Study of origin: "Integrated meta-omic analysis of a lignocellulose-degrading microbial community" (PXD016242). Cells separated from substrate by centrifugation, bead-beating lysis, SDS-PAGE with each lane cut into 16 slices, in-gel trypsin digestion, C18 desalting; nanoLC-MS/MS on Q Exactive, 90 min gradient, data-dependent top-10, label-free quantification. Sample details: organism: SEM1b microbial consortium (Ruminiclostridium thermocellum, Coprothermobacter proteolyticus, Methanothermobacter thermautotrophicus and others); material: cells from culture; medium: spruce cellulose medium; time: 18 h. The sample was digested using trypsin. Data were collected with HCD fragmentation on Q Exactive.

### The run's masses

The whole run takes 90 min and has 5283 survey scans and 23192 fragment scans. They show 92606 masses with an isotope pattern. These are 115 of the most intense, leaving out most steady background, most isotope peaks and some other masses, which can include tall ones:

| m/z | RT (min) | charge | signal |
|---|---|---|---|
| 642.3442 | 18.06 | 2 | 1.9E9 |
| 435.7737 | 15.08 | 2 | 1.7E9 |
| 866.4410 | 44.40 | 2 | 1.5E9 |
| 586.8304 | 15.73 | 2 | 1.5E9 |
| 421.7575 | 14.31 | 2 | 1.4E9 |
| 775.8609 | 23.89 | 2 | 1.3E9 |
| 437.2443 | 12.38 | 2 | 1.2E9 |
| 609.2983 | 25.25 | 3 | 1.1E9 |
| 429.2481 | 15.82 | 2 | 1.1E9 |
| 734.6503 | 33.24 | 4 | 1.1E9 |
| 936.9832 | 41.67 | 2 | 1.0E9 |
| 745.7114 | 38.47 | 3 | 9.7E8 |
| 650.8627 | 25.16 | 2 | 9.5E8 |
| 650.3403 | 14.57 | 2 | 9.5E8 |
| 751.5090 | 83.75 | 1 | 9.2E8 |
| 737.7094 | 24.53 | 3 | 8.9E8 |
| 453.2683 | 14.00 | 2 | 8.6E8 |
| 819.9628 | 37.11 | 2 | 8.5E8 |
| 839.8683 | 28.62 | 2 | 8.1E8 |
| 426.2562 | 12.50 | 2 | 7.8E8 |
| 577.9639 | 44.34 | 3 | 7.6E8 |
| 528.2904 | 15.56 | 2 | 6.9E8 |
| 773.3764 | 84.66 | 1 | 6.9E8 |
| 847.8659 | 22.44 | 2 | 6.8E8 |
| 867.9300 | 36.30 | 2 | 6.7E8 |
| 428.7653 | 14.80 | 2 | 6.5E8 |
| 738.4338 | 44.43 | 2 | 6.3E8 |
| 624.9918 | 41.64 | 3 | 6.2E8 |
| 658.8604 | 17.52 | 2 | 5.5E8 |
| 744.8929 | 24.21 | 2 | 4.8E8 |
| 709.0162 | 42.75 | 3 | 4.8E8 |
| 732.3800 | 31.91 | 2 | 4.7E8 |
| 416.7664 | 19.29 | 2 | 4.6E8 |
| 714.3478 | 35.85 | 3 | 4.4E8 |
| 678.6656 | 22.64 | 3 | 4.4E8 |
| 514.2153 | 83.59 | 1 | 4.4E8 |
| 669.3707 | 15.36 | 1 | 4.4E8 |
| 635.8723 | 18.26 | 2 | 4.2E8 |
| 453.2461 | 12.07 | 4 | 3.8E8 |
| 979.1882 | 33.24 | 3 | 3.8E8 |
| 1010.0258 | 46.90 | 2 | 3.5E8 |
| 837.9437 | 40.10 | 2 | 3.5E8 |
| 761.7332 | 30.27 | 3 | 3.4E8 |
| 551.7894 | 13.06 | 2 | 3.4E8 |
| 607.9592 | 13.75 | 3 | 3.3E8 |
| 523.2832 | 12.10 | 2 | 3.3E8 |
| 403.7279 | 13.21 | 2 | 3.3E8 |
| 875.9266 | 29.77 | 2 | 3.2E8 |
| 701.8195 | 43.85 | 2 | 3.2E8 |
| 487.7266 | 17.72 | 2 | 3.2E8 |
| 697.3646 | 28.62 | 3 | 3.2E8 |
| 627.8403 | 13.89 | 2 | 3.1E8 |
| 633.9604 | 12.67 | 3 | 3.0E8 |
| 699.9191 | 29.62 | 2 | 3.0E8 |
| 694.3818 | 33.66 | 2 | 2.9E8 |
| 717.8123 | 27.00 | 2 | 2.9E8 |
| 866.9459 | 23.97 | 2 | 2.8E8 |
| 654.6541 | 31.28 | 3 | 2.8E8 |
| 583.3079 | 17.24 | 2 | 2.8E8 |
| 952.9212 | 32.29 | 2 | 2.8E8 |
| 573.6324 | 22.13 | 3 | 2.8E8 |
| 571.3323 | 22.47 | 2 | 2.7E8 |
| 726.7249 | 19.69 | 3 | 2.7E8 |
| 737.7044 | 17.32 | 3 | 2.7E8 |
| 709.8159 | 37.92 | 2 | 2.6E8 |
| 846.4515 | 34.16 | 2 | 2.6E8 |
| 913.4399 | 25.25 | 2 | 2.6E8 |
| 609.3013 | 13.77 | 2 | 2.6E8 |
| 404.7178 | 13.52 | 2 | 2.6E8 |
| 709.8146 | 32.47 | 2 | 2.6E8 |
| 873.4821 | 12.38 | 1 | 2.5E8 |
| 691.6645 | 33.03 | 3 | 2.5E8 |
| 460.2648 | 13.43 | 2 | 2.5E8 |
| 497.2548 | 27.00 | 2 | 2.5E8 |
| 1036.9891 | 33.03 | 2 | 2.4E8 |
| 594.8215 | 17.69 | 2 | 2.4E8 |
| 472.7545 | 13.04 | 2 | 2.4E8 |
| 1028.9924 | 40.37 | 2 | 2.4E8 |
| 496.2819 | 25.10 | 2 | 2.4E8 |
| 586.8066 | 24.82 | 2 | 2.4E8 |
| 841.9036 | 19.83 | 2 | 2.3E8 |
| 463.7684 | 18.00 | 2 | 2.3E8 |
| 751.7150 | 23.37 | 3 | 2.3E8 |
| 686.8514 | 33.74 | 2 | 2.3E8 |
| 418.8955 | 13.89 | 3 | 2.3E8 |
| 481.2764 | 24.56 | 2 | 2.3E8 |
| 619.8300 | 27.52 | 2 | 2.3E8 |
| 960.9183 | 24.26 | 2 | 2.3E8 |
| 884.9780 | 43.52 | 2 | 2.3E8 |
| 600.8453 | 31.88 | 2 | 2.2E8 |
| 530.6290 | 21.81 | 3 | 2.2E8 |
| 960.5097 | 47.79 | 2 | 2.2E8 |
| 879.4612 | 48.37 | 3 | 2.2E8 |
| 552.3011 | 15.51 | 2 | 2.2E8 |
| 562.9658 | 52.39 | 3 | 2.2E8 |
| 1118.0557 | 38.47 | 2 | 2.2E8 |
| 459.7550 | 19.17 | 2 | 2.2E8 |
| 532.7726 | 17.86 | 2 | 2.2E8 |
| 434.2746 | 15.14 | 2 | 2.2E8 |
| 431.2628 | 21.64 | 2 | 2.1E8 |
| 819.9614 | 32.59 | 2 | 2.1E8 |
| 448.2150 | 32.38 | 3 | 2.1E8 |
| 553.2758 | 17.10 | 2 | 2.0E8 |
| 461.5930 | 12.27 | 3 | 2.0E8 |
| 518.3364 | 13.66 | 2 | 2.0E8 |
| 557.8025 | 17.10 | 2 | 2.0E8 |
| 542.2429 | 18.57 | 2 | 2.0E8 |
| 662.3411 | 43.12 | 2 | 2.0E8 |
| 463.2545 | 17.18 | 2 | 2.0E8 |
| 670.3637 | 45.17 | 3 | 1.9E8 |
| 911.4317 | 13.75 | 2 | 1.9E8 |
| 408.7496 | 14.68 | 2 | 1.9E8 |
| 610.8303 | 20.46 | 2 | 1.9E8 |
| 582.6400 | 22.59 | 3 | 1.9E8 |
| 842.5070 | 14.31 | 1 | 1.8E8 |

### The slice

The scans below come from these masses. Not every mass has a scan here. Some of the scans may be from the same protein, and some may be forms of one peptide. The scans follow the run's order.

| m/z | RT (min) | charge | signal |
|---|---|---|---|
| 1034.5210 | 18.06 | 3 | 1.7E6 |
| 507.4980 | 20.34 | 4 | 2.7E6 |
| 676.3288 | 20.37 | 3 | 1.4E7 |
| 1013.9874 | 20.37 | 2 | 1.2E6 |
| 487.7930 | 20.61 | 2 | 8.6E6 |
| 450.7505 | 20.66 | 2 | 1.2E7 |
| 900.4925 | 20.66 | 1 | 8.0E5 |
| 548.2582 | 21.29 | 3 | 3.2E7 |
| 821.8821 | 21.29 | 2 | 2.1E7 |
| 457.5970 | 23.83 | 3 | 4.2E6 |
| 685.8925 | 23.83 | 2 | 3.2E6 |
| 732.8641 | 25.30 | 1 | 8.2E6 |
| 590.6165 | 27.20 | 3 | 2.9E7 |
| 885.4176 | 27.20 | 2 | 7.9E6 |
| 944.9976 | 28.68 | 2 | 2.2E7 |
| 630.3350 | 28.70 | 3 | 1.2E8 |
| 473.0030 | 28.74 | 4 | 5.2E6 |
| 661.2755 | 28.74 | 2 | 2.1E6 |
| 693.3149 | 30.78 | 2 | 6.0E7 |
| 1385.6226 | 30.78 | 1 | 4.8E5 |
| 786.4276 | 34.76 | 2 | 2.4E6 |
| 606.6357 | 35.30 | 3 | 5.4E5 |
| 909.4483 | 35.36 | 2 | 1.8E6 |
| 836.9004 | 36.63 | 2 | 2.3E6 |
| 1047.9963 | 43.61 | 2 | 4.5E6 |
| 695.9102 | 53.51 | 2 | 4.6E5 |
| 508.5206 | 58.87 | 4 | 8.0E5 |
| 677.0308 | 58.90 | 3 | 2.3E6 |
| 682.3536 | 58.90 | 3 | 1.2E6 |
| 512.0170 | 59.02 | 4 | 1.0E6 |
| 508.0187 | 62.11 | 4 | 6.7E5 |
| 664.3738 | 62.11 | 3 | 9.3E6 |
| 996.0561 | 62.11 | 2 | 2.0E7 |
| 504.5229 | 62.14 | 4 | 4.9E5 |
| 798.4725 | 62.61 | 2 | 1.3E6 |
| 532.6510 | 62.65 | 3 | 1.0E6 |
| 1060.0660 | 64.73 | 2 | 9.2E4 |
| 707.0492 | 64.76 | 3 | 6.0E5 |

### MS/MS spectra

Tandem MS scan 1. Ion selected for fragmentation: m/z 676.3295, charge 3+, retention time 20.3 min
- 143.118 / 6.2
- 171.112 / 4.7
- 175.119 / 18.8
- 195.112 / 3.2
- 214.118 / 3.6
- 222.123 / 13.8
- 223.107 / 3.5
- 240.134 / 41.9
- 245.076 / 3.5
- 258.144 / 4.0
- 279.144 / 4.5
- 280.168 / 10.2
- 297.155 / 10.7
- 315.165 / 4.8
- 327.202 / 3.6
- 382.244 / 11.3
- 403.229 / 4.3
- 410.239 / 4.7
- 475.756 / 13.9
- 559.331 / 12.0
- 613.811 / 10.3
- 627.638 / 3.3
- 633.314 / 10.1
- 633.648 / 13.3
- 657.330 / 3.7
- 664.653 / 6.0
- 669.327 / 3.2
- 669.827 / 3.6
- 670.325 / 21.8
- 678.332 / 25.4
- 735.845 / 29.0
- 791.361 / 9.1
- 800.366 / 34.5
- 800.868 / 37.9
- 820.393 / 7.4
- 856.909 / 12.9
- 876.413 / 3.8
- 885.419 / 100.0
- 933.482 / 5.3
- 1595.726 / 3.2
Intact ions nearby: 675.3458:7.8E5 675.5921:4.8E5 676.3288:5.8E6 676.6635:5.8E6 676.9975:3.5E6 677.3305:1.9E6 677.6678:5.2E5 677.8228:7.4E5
Marked peaks: 175.119 y_1, 403.229 y_3, 559.331 y_4, 280.168 y_4(2+), 475.756 y_7(2+), 613.811 y_9(2+), 678.332 y_10(2+), 735.845 y_11(2+), 800.366 y_12(2+), 856.909 y_13(2+), 885.419 y_14(2+), 633.314 y_15(3+), 258.144 b_2, 315.165 b_3, 657.330 y_5-NH3, 820.393 y_6-NH3, 933.482 y_7-NH3, 669.327 y_10-H2O(2+), 791.361 y_12-H2O(2+), 876.413 y_14-H2O(2+), 240.134 b_2-H2O, 297.155 b_3-H2O, 410.239 b_4-H2O, 670.325 precursor-H2O(3+), 143.118 internal GL-CO, 171.112 internal GL, 245.076 internal ED, 633.648 y_15(3+) M+1, 669.827 y_10-H2O(2+) M+1, 800.868 y_12(2+) M+1
Ranking:
#1 EKGLEDEFELYDRVER: 99%
Protein: Citrate synthase (Cthe_3027, A3DJU4, Acetivibrio thermocellus)

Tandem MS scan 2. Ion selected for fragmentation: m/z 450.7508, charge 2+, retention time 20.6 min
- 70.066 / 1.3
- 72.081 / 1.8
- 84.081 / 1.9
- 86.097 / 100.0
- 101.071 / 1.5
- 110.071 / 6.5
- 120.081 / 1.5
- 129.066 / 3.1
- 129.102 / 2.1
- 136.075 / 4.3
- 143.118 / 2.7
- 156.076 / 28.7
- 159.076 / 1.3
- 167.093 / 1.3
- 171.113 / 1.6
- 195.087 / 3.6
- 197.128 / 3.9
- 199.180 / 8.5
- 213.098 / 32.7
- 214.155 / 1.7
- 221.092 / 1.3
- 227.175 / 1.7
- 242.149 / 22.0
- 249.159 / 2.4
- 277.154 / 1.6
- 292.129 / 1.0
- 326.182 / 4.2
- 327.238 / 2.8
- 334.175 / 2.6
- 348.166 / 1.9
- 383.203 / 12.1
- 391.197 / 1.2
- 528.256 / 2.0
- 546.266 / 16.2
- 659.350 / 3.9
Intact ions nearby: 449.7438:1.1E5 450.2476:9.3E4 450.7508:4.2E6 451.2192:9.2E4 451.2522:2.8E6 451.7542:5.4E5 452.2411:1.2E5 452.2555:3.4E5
Marked peaks: 156.076 y_1, 213.098 y_2, 326.182 y_3, 383.203 y_4, 546.266 y_5, 659.350 y_6, 129.066 b_2, 242.149 b_3, 195.087 y_2-H2O, 101.071 a_2, 214.155 a_3, 143.118 internal GL-CO, 171.113 internal GL, 199.180 internal LI-CO, 221.092 internal YG, 227.175 internal LI, 249.159 internal IY-CO, 277.154 internal IY, 334.175 internal IYG, 391.197 internal YGIG, 86.097 immonium L/I, 110.071 immonium H, 136.075 immonium Y
Ranking:
#1 AGLIYGIGH: 99%
Protein: Citrate synthase (Cthe_3027, A3DJU4, Acetivibrio thermocellus)

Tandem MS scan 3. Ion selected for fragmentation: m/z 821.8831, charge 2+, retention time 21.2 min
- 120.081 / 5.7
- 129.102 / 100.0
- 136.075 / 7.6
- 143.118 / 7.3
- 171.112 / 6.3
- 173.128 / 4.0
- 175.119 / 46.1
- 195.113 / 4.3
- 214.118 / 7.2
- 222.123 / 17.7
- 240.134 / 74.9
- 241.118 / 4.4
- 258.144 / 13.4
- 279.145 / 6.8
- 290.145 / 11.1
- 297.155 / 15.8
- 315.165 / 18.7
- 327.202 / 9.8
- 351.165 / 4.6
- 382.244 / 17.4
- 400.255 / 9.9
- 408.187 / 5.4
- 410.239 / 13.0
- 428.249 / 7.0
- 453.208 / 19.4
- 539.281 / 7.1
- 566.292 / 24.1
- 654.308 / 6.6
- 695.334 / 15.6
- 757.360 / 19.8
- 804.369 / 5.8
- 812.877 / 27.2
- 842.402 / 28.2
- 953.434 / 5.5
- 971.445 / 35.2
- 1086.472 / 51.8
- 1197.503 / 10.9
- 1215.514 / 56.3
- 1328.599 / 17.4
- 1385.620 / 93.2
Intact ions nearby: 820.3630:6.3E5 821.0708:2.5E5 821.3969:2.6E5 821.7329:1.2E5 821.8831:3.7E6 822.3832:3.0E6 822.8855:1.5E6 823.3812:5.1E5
Compared with scan 1, the neutral mass is about 384.22 Da lighter. Recurring here: that scan's b_2, b_3 and y_1.
Marked peaks: 175.119 y_1, 290.145 y_2, 453.208 y_3, 566.292 y_4, 695.334 y_5, 842.402 y_6, 971.445 y_7, 1086.472 y_8, 1215.514 y_9, 1328.599 y_10, 1385.620 y_11, 757.360 y_12(2+), 258.144 b_2, 315.165 b_3, 428.249 b_4, 953.434 y_7-H2O, 1197.503 y_9-H2O, 240.134 b_2-H2O, 241.118 b_2-NH3, 297.155 b_3-H2O, 410.239 b_4-H2O, 539.281 b_5-H2O, 654.308 b_6-H2O, 400.255 a_4, 812.877 precursor-H2O(2+), 143.118 internal GL-CO, 171.112 internal GL, 120.081 immonium F, 136.075 immonium Y
Ranking:
#1 EKGLEDEFELYDR: 99%
Protein: Citrate synthase (Cthe_3027, A3DJU4, Acetivibrio thermocellus)

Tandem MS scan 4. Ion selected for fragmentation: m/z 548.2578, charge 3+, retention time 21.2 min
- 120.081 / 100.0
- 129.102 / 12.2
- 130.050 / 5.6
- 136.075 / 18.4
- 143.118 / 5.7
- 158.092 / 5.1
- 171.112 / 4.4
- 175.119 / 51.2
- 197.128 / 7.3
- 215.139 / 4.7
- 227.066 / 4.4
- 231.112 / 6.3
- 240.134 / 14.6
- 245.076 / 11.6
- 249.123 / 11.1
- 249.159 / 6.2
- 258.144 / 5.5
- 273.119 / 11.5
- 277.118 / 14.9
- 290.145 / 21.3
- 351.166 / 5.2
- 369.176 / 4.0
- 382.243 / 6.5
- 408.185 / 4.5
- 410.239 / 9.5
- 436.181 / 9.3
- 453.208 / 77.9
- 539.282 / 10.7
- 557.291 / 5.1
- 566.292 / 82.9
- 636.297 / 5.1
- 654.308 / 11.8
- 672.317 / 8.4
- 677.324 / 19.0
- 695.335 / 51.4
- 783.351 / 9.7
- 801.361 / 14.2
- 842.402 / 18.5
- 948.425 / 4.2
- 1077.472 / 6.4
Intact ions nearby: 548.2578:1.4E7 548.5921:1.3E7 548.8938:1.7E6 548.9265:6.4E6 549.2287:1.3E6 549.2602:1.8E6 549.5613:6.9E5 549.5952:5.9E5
The same neutral mass as scan 3, at another charge and at about the same time. Shared peaks include scan 3's b_2, y_1, y_2, y_3, y_4, y_5 and y_6.
Marked peaks: 175.119 y_1, 290.145 y_2, 453.208 y_3, 566.292 y_4, 695.335 y_5, 842.402 y_6, 258.144 b_2, 557.291 b_5, 672.317 b_6, 801.361 b_7, 948.425 b_8, 1077.472 b_9, 158.092 y_1-NH3, 273.119 y_2-NH3, 436.181 y_3-NH3, 240.134 b_2-H2O, 410.239 b_4-H2O, 539.282 b_5-H2O, 654.308 b_6-H2O, 783.351 b_7-H2O, 143.118 internal GL-CO, 171.112 internal GL, 227.066 internal ED-H2O, 245.076 internal ED, 249.123 internal EF-CO, 277.118 internal EF, 120.081 immonium F, 136.075 immonium Y
Ranking:
#1 EKGLEDEFELYDR: 99%
Protein: Citrate synthase (Cthe_3027, A3DJU4, Acetivibrio thermocellus)

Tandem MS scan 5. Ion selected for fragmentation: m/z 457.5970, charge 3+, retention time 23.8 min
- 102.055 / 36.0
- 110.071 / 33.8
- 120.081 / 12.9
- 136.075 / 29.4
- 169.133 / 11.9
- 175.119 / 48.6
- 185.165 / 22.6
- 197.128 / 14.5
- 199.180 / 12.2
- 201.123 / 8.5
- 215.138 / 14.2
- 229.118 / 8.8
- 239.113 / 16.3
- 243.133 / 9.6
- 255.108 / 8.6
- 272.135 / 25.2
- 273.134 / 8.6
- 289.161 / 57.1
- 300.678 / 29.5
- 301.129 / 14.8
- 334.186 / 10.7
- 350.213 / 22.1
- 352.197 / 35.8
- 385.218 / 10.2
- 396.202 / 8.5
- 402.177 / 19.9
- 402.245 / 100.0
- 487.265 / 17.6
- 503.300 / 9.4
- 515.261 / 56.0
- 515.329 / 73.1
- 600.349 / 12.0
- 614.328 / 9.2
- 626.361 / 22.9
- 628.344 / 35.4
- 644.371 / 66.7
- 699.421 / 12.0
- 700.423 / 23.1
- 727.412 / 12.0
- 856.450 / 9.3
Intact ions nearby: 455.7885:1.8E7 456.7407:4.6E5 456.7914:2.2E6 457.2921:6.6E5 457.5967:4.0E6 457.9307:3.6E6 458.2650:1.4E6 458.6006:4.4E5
Marked peaks: 175.119 y_1, 289.161 y_2, 402.245 y_3, 515.329 y_4, 644.371 y_5, 215.138 b_2, 352.197 b_3, 515.261 b_4, 628.344 b_5, 727.412 b_6, 856.450 b_7, 272.135 y_2-NH3, 385.218 y_3-NH3, 626.361 y_5-H2O, 197.128 b_2-H2O, 334.186 b_3-H2O, 487.265 a_4, 600.349 a_5, 699.421 a_6, 201.123 internal VE-CO, 229.118 internal VE, 239.113 internal TH, 243.133 internal EL, 273.134 internal HY-CO, 301.129 internal HY, 402.177 internal THY, 102.055 immonium E, 110.071 immonium H, 136.075 immonium Y
Ranking:
#1 ITHYLVELLNR: 99%
Protein: Trk system potassium uptake protein TrkA (Cthe_3183, A3DK99, Acetivibrio thermocellus)

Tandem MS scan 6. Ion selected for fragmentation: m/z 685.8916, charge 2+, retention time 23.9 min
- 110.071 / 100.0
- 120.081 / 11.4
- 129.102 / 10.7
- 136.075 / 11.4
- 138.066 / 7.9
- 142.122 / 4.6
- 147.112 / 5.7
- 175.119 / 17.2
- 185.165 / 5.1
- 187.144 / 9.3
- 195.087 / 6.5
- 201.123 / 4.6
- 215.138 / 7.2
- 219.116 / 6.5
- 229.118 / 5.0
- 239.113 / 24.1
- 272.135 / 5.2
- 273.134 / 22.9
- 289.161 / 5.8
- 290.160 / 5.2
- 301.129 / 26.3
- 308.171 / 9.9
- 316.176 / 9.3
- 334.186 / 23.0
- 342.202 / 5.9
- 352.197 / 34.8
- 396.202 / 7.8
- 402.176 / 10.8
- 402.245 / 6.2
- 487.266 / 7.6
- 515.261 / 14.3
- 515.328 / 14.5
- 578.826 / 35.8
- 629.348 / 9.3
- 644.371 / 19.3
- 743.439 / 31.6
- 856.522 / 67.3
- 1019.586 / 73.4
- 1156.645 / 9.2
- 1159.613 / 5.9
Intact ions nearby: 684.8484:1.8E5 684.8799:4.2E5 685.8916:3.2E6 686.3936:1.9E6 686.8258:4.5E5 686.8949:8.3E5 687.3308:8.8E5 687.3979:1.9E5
The same neutral mass as scan 5, in a different charge state and at about the same time. Shared peaks include that scan's b_2, b_3, b_4, y_1, y_2, y_3, y_4 and y_5.
Marked peaks: 175.119 y_1, 289.161 y_2, 402.245 y_3, 515.328 y_4, 644.371 y_5, 743.439 y_6, 856.522 y_7, 1019.586 y_8, 1156.645 y_9, 578.826 y_9(2+), 629.348 y_10(2+), 215.138 b_2, 352.197 b_3, 515.261 b_4, 272.135 y_2-NH3, 334.186 b_3-H2O, 187.144 a_2, 487.266 a_4, 201.123 internal VE-CO, 229.118 internal VE, 239.113 internal TH, 273.134 internal HY-CO, 301.129 internal HY, 342.202 internal LVE, 402.176 internal THY, 110.071 immonium H, 136.075 immonium Y
Ranking:
#1 ITHYLVELLNR: 99%
Protein: Trk system potassium uptake protein TrkA (Cthe_3183, A3DK99, Acetivibrio thermocellus)

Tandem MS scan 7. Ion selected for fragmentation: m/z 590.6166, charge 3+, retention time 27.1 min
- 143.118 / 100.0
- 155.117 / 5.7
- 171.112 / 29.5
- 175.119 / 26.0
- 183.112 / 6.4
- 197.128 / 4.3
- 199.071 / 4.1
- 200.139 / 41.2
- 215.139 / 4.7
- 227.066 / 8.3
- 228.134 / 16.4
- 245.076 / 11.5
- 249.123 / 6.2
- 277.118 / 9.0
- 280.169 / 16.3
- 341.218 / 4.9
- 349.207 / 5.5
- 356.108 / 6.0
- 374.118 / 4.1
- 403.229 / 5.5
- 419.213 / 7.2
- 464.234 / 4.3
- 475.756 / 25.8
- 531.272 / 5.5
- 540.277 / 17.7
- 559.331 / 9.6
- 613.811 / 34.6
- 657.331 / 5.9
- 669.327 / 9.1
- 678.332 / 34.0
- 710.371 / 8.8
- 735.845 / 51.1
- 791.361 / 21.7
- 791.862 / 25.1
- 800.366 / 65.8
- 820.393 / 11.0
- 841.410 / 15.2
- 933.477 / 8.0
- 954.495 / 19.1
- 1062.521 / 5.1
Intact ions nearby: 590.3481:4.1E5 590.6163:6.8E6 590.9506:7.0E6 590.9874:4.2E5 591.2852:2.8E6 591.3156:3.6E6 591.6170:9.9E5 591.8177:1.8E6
Against scan 1, this peptide measures about 257.14 Da lighter. The peaks in common include that scan's y_3, y_4, y_4(2+), y_7(2+), y_9(2+), y_10(2+), y_11(2+) and y_12(2+).
Marked peaks: 175.119 y_1, 403.229 y_3, 559.331 y_4, 280.169 y_4(2+), 419.213 y_6(2+), 475.756 y_7(2+), 540.277 y_8(2+), 613.811 y_9(2+), 678.332 y_10(2+), 735.845 y_11(2+), 800.366 y_12(2+), 171.112 b_2, 657.331 y_5-NH3, 820.393 y_6-NH3, 933.477 y_7-NH3, 1062.521 y_8-NH3, 531.272 y_8-H2O(2+), 669.327 y_10-H2O(2+), 791.361 y_12-H2O(2+), 143.118 a_2, 227.066 internal ED-H2O, 245.076 internal ED, 249.123 internal EF-CO, 277.118 internal EF, 356.108 internal EDE-H2O, 374.118 internal EDE, 791.862 y_12-H2O(2+) M+1
Ranking:
#1 GLEDEFELYDRVER: 99%
Protein: Citrate synthase (Cthe_3027, A3DJU4, Acetivibrio thermocellus)

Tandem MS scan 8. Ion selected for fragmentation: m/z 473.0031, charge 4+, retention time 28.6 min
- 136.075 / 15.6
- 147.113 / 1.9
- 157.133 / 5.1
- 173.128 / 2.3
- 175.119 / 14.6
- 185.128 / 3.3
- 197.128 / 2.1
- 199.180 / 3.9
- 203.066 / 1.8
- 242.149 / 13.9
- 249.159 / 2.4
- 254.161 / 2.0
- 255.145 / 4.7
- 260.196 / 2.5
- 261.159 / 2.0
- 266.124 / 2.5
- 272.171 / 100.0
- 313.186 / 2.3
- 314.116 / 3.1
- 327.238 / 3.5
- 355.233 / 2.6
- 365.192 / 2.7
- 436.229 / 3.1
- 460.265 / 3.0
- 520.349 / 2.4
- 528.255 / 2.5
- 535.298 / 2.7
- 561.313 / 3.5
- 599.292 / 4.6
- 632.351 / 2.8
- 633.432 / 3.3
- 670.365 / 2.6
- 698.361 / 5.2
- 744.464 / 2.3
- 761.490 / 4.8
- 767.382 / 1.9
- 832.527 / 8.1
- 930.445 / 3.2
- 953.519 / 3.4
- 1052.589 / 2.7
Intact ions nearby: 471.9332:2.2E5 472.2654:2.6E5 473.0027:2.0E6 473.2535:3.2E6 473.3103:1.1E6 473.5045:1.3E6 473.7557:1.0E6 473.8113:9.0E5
Marked peaks: 175.119 y_1, 272.171 y_2, 242.149 b_3, 355.233 b_4, 953.519 b_10, 1052.589 b_11, 254.161 y_2-H2O, 255.145 y_2-NH3, 327.238 a_4, 203.066 internal SD, 266.124 internal GHA, 365.192 internal GIGH, 136.075 immonium Y
Ranking:
#1 AGLIYGIGHAVYSISDPR: 90%
Protein: Citrate synthase (Cthe_3027, A3DJU4, Acetivibrio thermocellus)

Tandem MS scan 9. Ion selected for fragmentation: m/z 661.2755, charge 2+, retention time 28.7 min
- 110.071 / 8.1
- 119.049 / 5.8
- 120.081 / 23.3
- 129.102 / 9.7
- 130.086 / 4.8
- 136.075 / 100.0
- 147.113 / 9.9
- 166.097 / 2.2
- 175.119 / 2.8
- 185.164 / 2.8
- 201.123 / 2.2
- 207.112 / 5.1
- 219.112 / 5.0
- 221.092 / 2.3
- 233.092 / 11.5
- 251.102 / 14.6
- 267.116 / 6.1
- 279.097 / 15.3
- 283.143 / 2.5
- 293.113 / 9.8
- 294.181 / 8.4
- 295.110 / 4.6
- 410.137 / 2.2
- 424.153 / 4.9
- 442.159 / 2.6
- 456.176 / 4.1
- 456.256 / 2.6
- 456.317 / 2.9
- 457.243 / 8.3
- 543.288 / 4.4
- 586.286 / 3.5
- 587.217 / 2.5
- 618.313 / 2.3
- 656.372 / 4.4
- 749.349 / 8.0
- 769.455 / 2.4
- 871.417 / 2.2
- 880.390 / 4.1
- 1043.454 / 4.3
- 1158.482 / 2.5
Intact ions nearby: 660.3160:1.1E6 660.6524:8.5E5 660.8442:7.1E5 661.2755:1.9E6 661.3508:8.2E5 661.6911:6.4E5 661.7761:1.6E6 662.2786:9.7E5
Marked peaks: 147.113 y_1, 294.181 y_2, 457.243 y_3, 586.286 y_4, 880.390 y_6, 1043.454 y_7, 1158.482 y_8, 279.097 b_2, 442.159 b_3, 129.102 y_1-H2O, 130.086 y_1-NH3, 424.153 b_3-H2O, 251.102 a_2, 267.116 internal M[Oxidation]F-CO, 293.113 internal EY, 295.110 internal M[Oxidation]F, 587.217 internal YM[Oxidation]FE, 120.081 immonium F, 136.075 immonium Y
Ranking:
#1 YDYM[Oxidation]FEYFK: 99%
Protein: Glutamate--cysteine ligase (SAMN05660923_02140, A0A1H3AUE7, Tepidimicrobium xylanilyticum)

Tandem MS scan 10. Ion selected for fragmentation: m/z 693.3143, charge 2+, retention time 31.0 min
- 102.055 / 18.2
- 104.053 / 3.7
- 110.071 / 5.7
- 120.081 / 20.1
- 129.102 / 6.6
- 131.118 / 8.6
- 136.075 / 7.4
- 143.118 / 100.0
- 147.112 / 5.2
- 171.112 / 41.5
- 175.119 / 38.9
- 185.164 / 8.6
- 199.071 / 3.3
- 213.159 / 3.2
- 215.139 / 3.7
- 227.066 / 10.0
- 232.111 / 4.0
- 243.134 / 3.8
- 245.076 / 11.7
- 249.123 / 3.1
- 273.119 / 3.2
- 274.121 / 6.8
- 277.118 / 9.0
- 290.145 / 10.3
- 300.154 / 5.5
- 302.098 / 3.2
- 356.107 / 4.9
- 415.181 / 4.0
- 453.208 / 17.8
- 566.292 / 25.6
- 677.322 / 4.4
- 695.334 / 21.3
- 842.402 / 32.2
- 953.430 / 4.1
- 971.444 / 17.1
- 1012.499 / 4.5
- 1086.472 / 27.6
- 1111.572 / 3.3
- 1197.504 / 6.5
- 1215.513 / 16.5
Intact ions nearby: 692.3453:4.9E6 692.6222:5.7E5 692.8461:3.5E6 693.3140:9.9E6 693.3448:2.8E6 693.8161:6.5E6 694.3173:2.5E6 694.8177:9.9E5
Relative to scan 4, the neutral mass is about 257.14 Da lighter. Recurring here: scan 4's y_1, y_2, y_3, y_4, y_5 and y_6. Moved by the same mass: scan 4's b_5 to 300.154 (b_3 here), b_6 to 415.181 (b_4 here).
Marked peaks: 175.119 y_1, 290.145 y_2, 453.208 y_3, 566.292 y_4, 695.334 y_5, 842.402 y_6, 971.444 y_7, 1086.472 y_8, 1215.513 y_9, 171.112 b_2, 300.154 b_3, 415.181 b_4, 273.119 y_2-NH3, 677.322 y_5-H2O, 953.430 y_7-H2O, 1197.504 y_9-H2O, 143.118 a_2, 215.139 internal LE-CO, 227.066 internal ED-H2O, 243.134 internal LE, 245.076 internal ED, 249.123 internal EF-CO, 277.118 internal EF, 102.055 immonium E, 120.081 immonium F, 136.075 immonium Y
Ranking:
#1 GLEDEFELYDR: 99%
Protein: Citrate synthase (Cthe_3027, A3DJU4, Acetivibrio thermocellus)

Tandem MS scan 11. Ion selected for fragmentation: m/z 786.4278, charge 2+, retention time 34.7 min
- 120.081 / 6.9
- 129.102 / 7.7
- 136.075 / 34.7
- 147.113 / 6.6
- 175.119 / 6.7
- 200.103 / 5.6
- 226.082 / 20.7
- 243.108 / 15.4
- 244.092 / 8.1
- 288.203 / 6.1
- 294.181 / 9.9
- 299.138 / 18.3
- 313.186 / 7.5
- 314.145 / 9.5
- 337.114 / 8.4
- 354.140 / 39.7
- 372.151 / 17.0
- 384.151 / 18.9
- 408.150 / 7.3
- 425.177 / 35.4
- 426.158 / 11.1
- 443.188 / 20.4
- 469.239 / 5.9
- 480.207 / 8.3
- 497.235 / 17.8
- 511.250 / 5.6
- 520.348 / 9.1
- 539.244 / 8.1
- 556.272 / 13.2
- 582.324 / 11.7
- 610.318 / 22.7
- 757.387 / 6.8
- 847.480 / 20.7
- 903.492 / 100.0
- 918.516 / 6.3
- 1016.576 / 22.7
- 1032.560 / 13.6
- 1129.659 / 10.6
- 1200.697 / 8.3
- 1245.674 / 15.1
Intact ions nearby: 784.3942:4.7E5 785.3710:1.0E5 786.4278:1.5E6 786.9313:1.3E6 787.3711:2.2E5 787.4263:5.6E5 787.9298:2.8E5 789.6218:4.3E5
Marked peaks: 147.113 y_1, 294.181 y_2, 520.348 y_4, 903.492 y_8, 1016.576 y_9, 1129.659 y_10, 1200.697 y_11, 244.092 b_2, 372.151 b_3, 443.188 b_4, 556.272 b_5, 129.102 y_1-H2O, 226.082 b_2-H2O, 354.140 b_3-H2O, 425.177 b_4-H2O, 426.158 b_4-NH3, 539.244 b_5-NH3, 200.103 internal QA, 243.108 internal NQ, 313.186 internal QAL, 314.145 internal NQA, 384.151 internal PNGD, 497.235 internal PNGDL, 610.318 internal PNGDLI, 120.081 immonium F
Ranking:
#1 ENQALIPNGDLIFK: 99%
Protein: Trk system potassium uptake protein TrkA (Cthe_3183, A3DK99, Acetivibrio thermocellus)
Probably co-isolated: YYGGVNAPYIWIR [z=2] - 175.119 y_1, 288.203 y_2, 847.480 y_6, 918.516 y_7, 1032.560 y_8, 1245.674 y_11

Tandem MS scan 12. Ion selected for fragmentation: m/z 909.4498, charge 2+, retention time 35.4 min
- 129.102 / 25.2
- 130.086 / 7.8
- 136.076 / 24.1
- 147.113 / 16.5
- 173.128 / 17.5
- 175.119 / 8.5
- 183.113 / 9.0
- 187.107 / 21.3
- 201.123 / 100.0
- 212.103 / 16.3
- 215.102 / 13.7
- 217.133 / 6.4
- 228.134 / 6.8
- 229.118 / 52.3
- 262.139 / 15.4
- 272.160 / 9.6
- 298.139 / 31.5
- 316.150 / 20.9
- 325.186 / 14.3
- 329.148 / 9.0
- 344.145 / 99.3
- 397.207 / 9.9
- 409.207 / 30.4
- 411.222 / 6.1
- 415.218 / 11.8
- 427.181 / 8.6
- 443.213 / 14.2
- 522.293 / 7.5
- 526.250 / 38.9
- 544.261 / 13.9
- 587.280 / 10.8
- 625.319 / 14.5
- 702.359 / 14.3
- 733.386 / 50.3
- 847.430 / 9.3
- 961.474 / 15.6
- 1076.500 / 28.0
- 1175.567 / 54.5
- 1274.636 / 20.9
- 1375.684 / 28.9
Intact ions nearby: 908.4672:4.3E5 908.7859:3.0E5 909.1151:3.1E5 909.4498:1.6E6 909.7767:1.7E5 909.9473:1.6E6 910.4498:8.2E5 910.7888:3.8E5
Marked peaks: 147.113 y_1, 262.139 y_2, 409.207 y_3, 522.293 y_4, 733.386 y_6, 847.430 y_7, 961.474 y_8, 1076.500 y_9, 1175.567 y_10, 1274.636 y_11, 1375.684 y_12, 229.118 b_2, 344.145 b_3, 443.213 b_4, 544.261 b_5, 129.102 y_1-H2O, 130.086 y_1-NH3, 526.250 b_5-H2O, 625.319 b_6-H2O, 201.123 a_2, 316.150 a_3, 415.218 a_4, 187.107 internal DV-CO, 212.103 internal NP, 215.102 internal DV, 228.134 internal NI, 325.186 internal PNI, 587.280 internal PNIFD
Ranking:
#1 DIDVTVVDNNPNIFDK: 99%
Protein: Trk system potassium uptake protein TrkA (Cthe_3183, A3DK99, Acetivibrio thermocellus)

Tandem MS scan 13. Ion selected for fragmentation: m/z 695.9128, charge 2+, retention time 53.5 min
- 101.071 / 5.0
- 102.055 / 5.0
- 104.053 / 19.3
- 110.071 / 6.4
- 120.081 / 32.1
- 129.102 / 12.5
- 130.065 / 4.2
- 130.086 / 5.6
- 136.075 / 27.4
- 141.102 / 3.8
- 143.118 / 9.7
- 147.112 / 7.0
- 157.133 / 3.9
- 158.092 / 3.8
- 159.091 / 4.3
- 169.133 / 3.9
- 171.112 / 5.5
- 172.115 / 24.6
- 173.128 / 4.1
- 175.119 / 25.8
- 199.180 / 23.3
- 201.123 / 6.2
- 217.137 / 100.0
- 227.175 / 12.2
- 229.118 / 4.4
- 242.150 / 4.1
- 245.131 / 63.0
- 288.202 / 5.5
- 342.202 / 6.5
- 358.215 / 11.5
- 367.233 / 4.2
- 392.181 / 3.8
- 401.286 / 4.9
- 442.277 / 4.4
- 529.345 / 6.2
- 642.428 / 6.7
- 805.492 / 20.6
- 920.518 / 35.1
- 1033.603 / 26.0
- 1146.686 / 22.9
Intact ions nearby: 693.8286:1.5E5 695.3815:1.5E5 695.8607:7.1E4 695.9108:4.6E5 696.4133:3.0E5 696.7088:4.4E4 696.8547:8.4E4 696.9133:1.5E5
Marked peaks: 175.119 y_1, 288.202 y_2, 401.286 y_3, 529.345 y_4, 642.428 y_5, 805.492 y_6, 920.518 y_7, 1033.603 y_8, 1146.686 y_9, 245.131 b_2, 358.215 b_3, 158.092 y_1-NH3, 217.137 a_2, 199.180 internal II-CO, 201.123 internal ID-CO, 227.175 internal II, 229.118 internal ID, 242.150 internal LQ, 342.202 internal IID, 392.181 internal IDY, 101.071 immonium Q, 104.053 immonium M, 136.075 immonium Y
Ranking:
#1 MIIIDYLQLIR: 99%
Protein: Replicative DNA helicase (dnaB, B5Y879, Coprothermobacter proteolyticus)

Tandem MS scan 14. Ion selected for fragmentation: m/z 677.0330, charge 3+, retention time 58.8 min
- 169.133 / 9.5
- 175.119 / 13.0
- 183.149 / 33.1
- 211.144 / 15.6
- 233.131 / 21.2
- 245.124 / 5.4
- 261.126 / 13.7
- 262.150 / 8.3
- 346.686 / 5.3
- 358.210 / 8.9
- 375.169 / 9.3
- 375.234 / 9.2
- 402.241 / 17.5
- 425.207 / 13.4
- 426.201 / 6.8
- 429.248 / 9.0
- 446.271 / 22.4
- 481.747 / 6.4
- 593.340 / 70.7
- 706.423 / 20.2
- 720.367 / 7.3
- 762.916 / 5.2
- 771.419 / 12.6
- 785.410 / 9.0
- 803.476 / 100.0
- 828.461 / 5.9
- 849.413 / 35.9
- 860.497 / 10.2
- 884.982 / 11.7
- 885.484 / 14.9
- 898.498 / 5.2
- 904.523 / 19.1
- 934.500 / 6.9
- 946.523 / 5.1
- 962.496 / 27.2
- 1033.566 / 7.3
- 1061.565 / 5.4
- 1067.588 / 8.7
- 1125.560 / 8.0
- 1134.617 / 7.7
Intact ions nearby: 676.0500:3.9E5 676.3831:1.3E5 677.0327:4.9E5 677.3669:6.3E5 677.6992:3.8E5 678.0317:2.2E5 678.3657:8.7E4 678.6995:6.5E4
Marked peaks: 175.119 y_1, 262.150 y_2, 375.234 y_3, 446.271 y_4, 593.340 y_5, 706.423 y_6, 803.476 y_7, 402.241 y_7(2+), 904.523 y_8, 1067.588 y_9, 771.419 y_13(2+), 884.982 y_15(2+), 261.126 b_2, 375.169 b_3, 849.413 b_7, 962.496 b_8, 1125.560 b_9, 245.124 y_2-NH3, 358.210 y_3-NH3, 429.248 y_4-NH3, 785.410 b_7-CH4SO, 898.498 b_8-CH4SO, 1061.565 b_9-CH4SO, 233.131 a_2, 934.500 a_8, 183.149 internal LP-CO, 211.144 internal LP, 885.484 y_15(2+) M+1
Ranking:
#1 M[Oxidation]LNLPLELYTPIFAISR, carrying a sodium ion in place of a proton (+21.982 Da) at an undetermined site: 90%
Protein: Citrate synthase (Cthe_3027, A3DJU4, Acetivibrio thermocellus)

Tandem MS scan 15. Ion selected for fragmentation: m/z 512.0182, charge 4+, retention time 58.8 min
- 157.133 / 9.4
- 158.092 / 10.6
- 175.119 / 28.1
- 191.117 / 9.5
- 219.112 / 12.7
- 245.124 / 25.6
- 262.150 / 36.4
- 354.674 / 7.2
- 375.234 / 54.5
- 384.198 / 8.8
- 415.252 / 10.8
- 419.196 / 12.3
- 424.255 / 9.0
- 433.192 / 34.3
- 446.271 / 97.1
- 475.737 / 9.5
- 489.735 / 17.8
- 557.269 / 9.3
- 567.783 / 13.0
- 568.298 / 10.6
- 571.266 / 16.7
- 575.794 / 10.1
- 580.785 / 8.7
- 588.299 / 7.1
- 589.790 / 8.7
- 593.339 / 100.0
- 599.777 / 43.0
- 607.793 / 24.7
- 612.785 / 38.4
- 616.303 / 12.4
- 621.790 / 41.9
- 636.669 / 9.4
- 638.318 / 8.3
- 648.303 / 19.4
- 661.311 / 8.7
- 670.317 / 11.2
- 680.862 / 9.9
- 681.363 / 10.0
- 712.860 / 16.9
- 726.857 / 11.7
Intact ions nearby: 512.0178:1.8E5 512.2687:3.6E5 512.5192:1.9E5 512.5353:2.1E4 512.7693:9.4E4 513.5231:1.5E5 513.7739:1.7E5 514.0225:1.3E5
Marked peaks: 175.119 y_1, 262.150 y_2, 375.234 y_3, 446.271 y_4, 593.339 y_5, 158.092 y_1-NH3, 245.124 y_2-NH3, 424.255 b_4-CH4SO, 681.363 b_6-NH3, 191.117 internal FA-CO, 219.112 internal FA
Ranking:
#1 M[Oxidation]LNLPLELYTPIFAISR, carrying a potassium ion in place of a proton (+37.956 Da) at an undetermined site: 35%
Protein: Citrate synthase (Cthe_3027, A3DJU4, Acetivibrio thermocellus), if the peptide is right

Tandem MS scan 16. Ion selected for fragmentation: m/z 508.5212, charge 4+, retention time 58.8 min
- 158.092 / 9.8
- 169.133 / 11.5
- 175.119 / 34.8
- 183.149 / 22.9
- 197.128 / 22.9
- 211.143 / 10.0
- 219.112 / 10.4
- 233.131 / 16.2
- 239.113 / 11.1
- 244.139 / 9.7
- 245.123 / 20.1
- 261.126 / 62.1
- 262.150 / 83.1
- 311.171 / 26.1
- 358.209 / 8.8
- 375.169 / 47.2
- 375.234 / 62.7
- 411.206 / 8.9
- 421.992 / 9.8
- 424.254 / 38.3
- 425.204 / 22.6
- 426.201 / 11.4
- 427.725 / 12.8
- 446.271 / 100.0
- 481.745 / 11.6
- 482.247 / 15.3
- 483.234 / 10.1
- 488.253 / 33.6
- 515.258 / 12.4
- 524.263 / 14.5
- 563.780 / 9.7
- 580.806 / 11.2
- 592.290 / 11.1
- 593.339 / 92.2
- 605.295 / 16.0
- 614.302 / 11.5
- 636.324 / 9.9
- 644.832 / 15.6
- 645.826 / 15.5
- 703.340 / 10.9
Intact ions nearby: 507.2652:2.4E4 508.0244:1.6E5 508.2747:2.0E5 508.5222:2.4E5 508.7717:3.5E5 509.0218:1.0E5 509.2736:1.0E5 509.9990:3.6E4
Against scan 14, this peptide measures about 1.98 Da heavier. The peaks in common include scan 14's b_2, b_3, y_1, y_2, y_3, y_4 and y_5.
Marked peaks: 175.119 y_1, 262.150 y_2, 375.234 y_3, 446.271 y_4, 593.339 y_5, 261.126 b_2, 375.169 b_3, 488.253 b_4, 158.092 y_1-NH3, 244.139 y_2-H2O, 245.123 y_2-NH3, 358.209 y_3-NH3, 197.128 b_2-CH4SO, 311.171 b_3-CH4SO, 424.254 b_4-CH4SO, 233.131 a_2, 183.149 internal LP-CO, 211.143 internal LP, 219.112 internal FA
Ranking:
#1 M[Oxidation]LNLPLELYTPIFAISR and an aluminium ion in place of three protons (+23.958 Da), position not fixed by the fragments: 90%
Protein: Citrate synthase (Cthe_3027, A3DJU4, Acetivibrio thermocellus)

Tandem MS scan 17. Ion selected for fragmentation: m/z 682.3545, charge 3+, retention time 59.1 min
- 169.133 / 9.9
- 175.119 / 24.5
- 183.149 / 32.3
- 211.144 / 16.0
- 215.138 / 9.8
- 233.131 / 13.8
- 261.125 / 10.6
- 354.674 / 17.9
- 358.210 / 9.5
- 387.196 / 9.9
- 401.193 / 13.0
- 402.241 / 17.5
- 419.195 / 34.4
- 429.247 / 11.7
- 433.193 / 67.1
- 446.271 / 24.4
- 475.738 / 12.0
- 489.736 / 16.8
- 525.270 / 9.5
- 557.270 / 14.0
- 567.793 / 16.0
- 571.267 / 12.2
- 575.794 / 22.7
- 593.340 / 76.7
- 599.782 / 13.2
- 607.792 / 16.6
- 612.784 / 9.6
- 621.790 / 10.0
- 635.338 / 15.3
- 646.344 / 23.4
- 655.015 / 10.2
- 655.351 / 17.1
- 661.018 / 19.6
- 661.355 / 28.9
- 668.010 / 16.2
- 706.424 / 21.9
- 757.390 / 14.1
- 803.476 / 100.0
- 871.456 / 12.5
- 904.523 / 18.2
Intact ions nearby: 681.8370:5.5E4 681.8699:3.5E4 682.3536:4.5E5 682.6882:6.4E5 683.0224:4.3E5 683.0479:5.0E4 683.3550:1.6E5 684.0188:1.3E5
Marked peaks: 175.119 y_1, 446.271 y_4, 593.340 y_5, 706.424 y_6, 803.476 y_7, 402.241 y_7(2+), 904.523 y_8, 261.125 b_2, 358.210 y_3-NH3, 429.247 y_4-NH3, 233.131 a_2, 661.018 precursor-CH4SO(3+), 661.355 precursor-CH4SO(3+) M+1
Ranking:
#1 M[Oxidation]LNLPLELYTPIFAISR, carrying a calcium ion in place of two protons (+37.947 Da) at an undetermined site: 40%
Protein: Citrate synthase (Cthe_3027, A3DJU4, Acetivibrio thermocellus), if the peptide is right

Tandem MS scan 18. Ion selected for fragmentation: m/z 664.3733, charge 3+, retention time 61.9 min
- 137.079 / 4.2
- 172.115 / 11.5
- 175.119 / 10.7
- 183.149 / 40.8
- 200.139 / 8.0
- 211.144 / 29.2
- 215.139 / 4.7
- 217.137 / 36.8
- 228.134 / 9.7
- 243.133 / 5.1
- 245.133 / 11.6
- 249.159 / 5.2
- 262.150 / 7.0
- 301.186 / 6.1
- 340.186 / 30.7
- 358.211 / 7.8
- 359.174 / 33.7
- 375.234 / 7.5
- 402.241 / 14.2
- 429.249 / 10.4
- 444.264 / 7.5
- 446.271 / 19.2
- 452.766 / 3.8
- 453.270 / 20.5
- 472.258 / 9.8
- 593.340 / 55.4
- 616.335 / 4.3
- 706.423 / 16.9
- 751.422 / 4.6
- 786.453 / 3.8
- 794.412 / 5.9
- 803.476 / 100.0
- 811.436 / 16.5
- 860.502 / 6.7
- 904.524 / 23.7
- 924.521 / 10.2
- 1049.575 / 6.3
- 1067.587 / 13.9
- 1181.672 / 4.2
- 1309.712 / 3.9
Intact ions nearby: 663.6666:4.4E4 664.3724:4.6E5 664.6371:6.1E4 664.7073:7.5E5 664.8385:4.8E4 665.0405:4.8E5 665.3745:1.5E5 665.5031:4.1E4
Against scan 14, this peptide measures about 37.98 Da lighter. Recurring here: scan 14's y_3, y_4, y_5, y_6, y_7, y_7(2+), y_8 and y_9. Shifted by that mass: scan 14's b_7 to 811.436, b_8 to 924.521.
Marked peaks: 175.119 y_1, 262.150 y_2, 375.234 y_3, 446.271 y_4, 593.340 y_5, 706.423 y_6, 803.476 y_7, 402.241 y_7(2+), 904.524 y_8, 452.766 y_8(2+), 1067.587 y_9, 1309.712 y_11, 245.133 b_2, 359.174 b_3, 472.258 b_4, 811.436 b_7, 924.521 b_8, 358.211 y_3-NH3, 429.249 y_4-NH3, 786.453 y_7-NH3, 1049.575 y_9-H2O, 751.422 y_13-H2O(2+), 794.412 b_7-NH3, 217.137 a_2, 444.264 a_4, 183.149 internal LP-CO, 200.139 internal LN-CO, 211.144 internal LP, 215.139 internal LE-CO, 228.134 internal LN, 243.133 internal LE, 340.186 internal PLE, 453.270 internal LPLE, 616.335 internal PLELY
Ranking:
#1 MLNLPLELYTPIFAISR: 99%
Protein: Citrate synthase (Cthe_3027, A3DJU4, Acetivibrio thermocellus)

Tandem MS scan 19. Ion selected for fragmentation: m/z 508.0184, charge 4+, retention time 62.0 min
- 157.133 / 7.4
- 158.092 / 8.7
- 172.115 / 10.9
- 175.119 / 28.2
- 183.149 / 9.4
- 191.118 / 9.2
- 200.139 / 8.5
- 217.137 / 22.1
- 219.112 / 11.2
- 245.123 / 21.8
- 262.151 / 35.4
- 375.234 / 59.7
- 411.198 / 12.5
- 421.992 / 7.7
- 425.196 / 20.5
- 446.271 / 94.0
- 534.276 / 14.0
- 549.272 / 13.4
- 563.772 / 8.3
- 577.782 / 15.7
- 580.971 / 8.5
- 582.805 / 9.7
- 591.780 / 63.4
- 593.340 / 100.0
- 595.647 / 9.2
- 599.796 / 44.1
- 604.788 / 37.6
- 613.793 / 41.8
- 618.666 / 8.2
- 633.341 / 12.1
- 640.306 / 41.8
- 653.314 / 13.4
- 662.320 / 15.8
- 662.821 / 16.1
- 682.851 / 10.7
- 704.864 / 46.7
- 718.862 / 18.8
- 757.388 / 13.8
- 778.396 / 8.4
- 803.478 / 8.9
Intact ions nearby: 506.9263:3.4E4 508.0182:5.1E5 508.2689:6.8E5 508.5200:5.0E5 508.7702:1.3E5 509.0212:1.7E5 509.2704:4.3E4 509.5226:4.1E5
Marked peaks: 175.119 y_1, 262.151 y_2, 375.234 y_3, 446.271 y_4, 593.340 y_5, 803.478 y_7, 158.092 y_1-NH3, 245.123 y_2-NH3, 217.137 a_2
Ranking:
#1 MLNLPLELYTPIFAISR and a calcium ion in place of two protons (+37.947 Da), position not fixed by the fragments: 40%
Protein: Citrate synthase (Cthe_3027, A3DJU4, Acetivibrio thermocellus), if the peptide is right

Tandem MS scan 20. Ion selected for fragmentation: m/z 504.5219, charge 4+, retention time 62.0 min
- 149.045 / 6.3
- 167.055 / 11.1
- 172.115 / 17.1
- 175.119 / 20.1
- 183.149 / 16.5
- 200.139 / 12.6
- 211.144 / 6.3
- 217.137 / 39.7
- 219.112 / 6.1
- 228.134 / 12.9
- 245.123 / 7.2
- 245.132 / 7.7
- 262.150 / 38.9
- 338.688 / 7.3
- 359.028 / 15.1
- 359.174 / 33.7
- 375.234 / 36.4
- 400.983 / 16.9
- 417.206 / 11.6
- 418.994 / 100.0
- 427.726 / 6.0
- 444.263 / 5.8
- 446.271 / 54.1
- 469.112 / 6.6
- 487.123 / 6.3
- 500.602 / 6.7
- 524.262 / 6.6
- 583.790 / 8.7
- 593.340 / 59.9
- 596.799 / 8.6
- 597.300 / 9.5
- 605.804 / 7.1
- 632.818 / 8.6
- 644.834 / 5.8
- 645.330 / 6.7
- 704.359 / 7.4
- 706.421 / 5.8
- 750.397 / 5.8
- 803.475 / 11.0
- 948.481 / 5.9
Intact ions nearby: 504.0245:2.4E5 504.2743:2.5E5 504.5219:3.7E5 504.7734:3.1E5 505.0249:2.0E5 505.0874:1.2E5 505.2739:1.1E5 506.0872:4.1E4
Against scan 16, this peptide measures about 16.00 Da lighter. Shared peaks include scan 16's y_1, y_2, y_3, y_4 and y_5. Moved by the same mass: scan 16's b_2 to 245.132, b_3 to 359.174.
Marked peaks: 175.119 y_1, 262.150 y_2, 375.234 y_3, 446.271 y_4, 593.340 y_5, 706.421 y_6, 803.475 y_7, 245.132 b_2, 359.174 b_3, 948.481 b_8, 245.123 y_2-NH3, 217.137 a_2, 183.149 internal LP-CO, 200.139 internal LN-CO, 211.144 internal LP, 219.112 internal FA, 228.134 internal LN
Ranking:
#1 MLNLPLELYTPIFAISR with an aluminium ion in place of three protons (+23.958 Da) (unlocalised): 90%
Protein: Citrate synthase (Cthe_3027, A3DJU4, Acetivibrio thermocellus)

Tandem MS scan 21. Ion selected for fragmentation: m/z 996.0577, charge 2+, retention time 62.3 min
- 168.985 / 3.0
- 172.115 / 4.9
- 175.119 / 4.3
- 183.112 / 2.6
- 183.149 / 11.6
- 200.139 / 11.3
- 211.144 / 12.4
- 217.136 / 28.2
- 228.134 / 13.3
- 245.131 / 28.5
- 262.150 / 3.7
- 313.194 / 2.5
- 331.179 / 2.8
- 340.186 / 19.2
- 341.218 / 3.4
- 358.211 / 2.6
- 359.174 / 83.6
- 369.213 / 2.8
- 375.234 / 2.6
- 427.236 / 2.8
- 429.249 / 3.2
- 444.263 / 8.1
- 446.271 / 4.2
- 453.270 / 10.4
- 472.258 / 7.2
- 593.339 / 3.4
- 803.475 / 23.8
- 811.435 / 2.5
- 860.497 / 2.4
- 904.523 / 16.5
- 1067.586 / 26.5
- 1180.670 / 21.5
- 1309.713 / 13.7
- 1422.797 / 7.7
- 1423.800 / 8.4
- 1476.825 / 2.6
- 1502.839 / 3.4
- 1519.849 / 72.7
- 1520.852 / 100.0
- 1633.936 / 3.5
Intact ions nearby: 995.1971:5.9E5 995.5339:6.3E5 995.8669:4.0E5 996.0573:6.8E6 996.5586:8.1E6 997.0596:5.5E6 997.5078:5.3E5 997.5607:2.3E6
Same neutral mass as scan 18, at another charge and at about the same time. Recurring here: scan 18's y_2, y_3, y_4, y_5, y_7, y_8, y_9 and y_11.
Marked peaks: 175.119 y_1, 262.150 y_2, 375.234 y_3, 446.271 y_4, 593.339 y_5, 803.475 y_7, 904.523 y_8, 1067.586 y_9, 1180.670 y_10, 1309.713 y_11, 1422.797 y_12, 1519.849 y_13, 245.131 b_2, 359.174 b_3, 472.258 b_4, 811.435 b_7, 358.211 y_3-NH3, 429.249 y_4-NH3, 217.136 a_2, 331.179 a_3, 444.263 a_4, 183.149 internal LP-CO, 200.139 internal LN-CO, 211.144 internal LP, 228.134 internal LN, 340.186 internal PLE, 341.218 internal LNL, 453.270 internal LPLE, 1423.800 y_12 M+1, 1520.852 y_13 M+1
Ranking:
#1 MLNLPLELYTPIFAISR: 99%
Protein: Citrate synthase (Cthe_3027, A3DJU4, Acetivibrio thermocellus)

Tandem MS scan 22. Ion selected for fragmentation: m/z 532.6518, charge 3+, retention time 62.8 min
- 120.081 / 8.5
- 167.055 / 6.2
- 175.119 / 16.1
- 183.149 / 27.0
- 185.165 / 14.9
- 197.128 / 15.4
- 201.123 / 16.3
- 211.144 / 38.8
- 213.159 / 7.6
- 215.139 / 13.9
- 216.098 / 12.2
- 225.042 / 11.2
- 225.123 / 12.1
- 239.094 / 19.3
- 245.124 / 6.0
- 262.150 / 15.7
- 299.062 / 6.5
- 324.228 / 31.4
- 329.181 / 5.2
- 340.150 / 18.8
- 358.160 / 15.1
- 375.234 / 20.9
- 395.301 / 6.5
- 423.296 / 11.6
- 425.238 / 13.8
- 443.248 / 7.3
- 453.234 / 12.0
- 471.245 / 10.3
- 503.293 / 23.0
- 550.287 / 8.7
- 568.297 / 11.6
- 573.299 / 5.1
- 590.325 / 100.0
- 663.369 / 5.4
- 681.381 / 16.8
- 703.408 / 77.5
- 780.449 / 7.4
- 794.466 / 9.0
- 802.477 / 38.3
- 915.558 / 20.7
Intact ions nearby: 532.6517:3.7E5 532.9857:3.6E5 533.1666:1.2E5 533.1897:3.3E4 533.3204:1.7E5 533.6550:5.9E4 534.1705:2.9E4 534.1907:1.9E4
Marked peaks: 175.119 y_1, 262.150 y_2, 375.234 y_3, 503.293 y_4, 590.325 y_5, 703.408 y_6, 802.477 y_7, 915.558 y_8, 358.160 b_3, 471.245 b_4, 568.297 b_5, 681.381 b_6, 794.466 b_7, 245.124 y_2-NH3, 573.299 y_5-NH3, 225.123 b_2-H2O, 340.150 b_3-H2O, 453.234 b_4-H2O, 550.287 b_5-H2O, 663.369 b_6-H2O, 215.139 a_2, 443.248 a_4, 183.149 internal IP-CO, 185.165 internal LV-CO, 201.123 internal LS, 211.144 internal IP, 213.159 internal LV, 216.098 internal SQ, 324.228 internal IPL, 329.181 internal LSQ, 423.296 internal PLLV
Ranking:
#1 ELDIPLLVLSQLSR: 99%
Protein: Replicative DNA helicase (dnaB, B5Y879, Coprothermobacter proteolyticus)

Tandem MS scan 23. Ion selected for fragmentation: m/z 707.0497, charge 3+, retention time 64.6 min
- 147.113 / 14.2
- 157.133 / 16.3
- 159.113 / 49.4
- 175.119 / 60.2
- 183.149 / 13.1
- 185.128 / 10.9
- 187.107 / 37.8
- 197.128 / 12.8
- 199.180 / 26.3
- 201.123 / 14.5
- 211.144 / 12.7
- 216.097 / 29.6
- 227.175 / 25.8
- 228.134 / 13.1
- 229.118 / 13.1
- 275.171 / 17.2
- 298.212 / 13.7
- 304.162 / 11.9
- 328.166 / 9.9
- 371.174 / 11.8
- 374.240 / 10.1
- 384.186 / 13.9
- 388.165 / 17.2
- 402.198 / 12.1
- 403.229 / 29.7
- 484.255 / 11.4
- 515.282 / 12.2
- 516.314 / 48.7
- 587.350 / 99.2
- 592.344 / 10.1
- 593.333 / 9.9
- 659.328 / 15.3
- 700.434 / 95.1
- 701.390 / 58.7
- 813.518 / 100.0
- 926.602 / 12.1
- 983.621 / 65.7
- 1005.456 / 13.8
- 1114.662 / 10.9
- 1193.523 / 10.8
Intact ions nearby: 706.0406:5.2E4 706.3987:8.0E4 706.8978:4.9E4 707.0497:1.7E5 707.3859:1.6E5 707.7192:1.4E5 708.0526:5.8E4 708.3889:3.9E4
Marked peaks: 175.119 y_1, 304.162 y_2, 403.229 y_3, 516.314 y_4, 587.350 y_5, 700.434 y_6, 813.518 y_7, 926.602 y_8, 983.621 y_9, 1114.662 y_10, 187.107 b_2, 402.198 b_4, 515.282 b_5, 1005.456 b_9, 1193.523 b_11, 384.186 b_4-H2O, 159.113 a_2, 157.133 internal LA-CO, 185.128 internal LA, 199.180 internal IL-CO, 201.123 internal VE-CO, 216.097 internal SQ, 227.175 internal IL, 229.118 internal VE, 298.212 internal LLA
Ranking:
#1 SVSQIFDNNMGILLAIVER: 90%
Protein: Trk system potassium uptake protein TrkA (Cthe_3183, A3DK99, Acetivibrio thermocellus)

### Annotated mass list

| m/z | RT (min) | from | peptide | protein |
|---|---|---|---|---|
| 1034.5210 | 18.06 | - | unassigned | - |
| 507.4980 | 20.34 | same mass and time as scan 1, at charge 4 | EKGLEDEFELYDRVER | Citrate synthase (A3DJU4) |
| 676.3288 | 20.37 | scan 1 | EKGLEDEFELYDRVER | Citrate synthase (A3DJU4) |
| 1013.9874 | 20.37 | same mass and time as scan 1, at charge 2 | EKGLEDEFELYDRVER | Citrate synthase (A3DJU4) |
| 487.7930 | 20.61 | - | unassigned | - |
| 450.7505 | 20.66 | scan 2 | AGLIYGIGH | Citrate synthase (A3DJU4) |
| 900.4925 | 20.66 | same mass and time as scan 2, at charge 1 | AGLIYGIGH | Citrate synthase (A3DJU4) |
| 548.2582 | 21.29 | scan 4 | EKGLEDEFELYDR | Citrate synthase (A3DJU4) |
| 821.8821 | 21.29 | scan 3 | EKGLEDEFELYDR | Citrate synthase (A3DJU4) |
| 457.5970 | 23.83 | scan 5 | ITHYLVELLNR | Trk system potassium uptake protein TrkA (A3DK99) |
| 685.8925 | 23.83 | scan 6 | ITHYLVELLNR | Trk system potassium uptake protein TrkA (A3DK99) |
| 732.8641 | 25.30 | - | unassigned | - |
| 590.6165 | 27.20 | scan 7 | GLEDEFELYDRVER | Citrate synthase (A3DJU4) |
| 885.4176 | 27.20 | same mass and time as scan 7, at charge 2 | GLEDEFELYDRVER | Citrate synthase (A3DJU4) |
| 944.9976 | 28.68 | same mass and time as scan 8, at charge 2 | AGLIYGIGHAVYSISDPR | Citrate synthase (A3DJU4) |
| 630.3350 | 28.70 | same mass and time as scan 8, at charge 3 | AGLIYGIGHAVYSISDPR | Citrate synthase (A3DJU4) |
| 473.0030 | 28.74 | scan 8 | AGLIYGIGHAVYSISDPR | Citrate synthase (A3DJU4) |
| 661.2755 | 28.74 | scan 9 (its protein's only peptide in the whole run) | YDYM[Oxidation]FEYFK | Glutamate--cysteine ligase (A0A1H3AUE7) (rests on one peptide) |
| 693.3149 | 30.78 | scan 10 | GLEDEFELYDR | Citrate synthase (A3DJU4) |
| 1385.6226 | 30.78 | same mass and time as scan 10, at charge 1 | GLEDEFELYDR | Citrate synthase (A3DJU4) |
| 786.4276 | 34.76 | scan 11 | ENQALIPNGDLIFK | Trk system potassium uptake protein TrkA (A3DK99) |
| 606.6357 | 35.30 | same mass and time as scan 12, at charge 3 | DIDVTVVDNNPNIFDK | Trk system potassium uptake protein TrkA (A3DK99) |
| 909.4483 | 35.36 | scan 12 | DIDVTVVDNNPNIFDK | Trk system potassium uptake protein TrkA (A3DK99) |
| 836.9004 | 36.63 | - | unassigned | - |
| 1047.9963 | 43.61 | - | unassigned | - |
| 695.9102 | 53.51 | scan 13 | MIIIDYLQLIR | dnaB |
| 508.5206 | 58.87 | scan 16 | M[Oxidation]LNLPLELYTPIFAISR and an aluminium ion in place of three protons (+23.958 Da), position not fixed by the fragments | Citrate synthase (A3DJU4) |
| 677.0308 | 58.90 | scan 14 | M[Oxidation]LNLPLELYTPIFAISR plus a sodium ion in place of a proton (+21.982 Da), site not determined | Citrate synthase (A3DJU4) |
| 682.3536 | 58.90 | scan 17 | M[Oxidation]LNLPLELYTPIFAISR plus a calcium ion in place of two protons (+37.947 Da), site not determined (only a guess) | Citrate synthase (A3DJU4), if the peptide is right |
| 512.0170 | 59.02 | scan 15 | M[Oxidation]LNLPLELYTPIFAISR plus a potassium ion in place of a proton (+37.956 Da), site not determined (only a guess) | Citrate synthase (A3DJU4), if the peptide is right |
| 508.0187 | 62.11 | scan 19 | MLNLPLELYTPIFAISR + a calcium ion in place of two protons (+37.947 Da) (site open) (only a guess) | Citrate synthase (A3DJU4), if the peptide is right |
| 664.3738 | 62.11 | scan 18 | MLNLPLELYTPIFAISR | Citrate synthase (A3DJU4) |
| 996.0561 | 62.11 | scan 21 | MLNLPLELYTPIFAISR | Citrate synthase (A3DJU4) |
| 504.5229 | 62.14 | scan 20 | MLNLPLELYTPIFAISR with an aluminium ion in place of three protons (+23.958 Da) (unlocalised) | Citrate synthase (A3DJU4) |
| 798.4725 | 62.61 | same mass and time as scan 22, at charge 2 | ELDIPLLVLSQLSR | dnaB |
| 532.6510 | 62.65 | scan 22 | ELDIPLLVLSQLSR | dnaB |
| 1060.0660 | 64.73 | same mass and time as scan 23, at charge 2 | SVSQIFDNNMGILLAIVER | Trk system potassium uptake protein TrkA (A3DK99) |
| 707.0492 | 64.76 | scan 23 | SVSQIFDNNMGILLAIVER | Trk system potassium uptake protein TrkA (A3DK99) |

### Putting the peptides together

- Scans 1, 2, 3, 4, 7, 8, 10, 14, 16, 18, 20 and 21: 7 peptides of Citrate synthase (Cthe_3027, A3DJU4, Acetivibrio thermocellus). These scans cover residues 325-342, 356-371 and 401-417 of its 456 residues. Scans 15, 17 and 19 may belong here too.
- Scans 5, 6, 11, 12 and 23: 4 peptides of Trk system potassium uptake protein TrkA (Cthe_3183, A3DK99, Acetivibrio thermocellus). These scans cover residues 24-39, 169-201 and 240-250 of its 465 residues.
- Scans 13 and 22: 2 peptides of Replicative DNA helicase (dnaB, B5Y879, Coprothermobacter proteolyticus). These scans cover residues 314-324 and 349-362 of its 456 residues.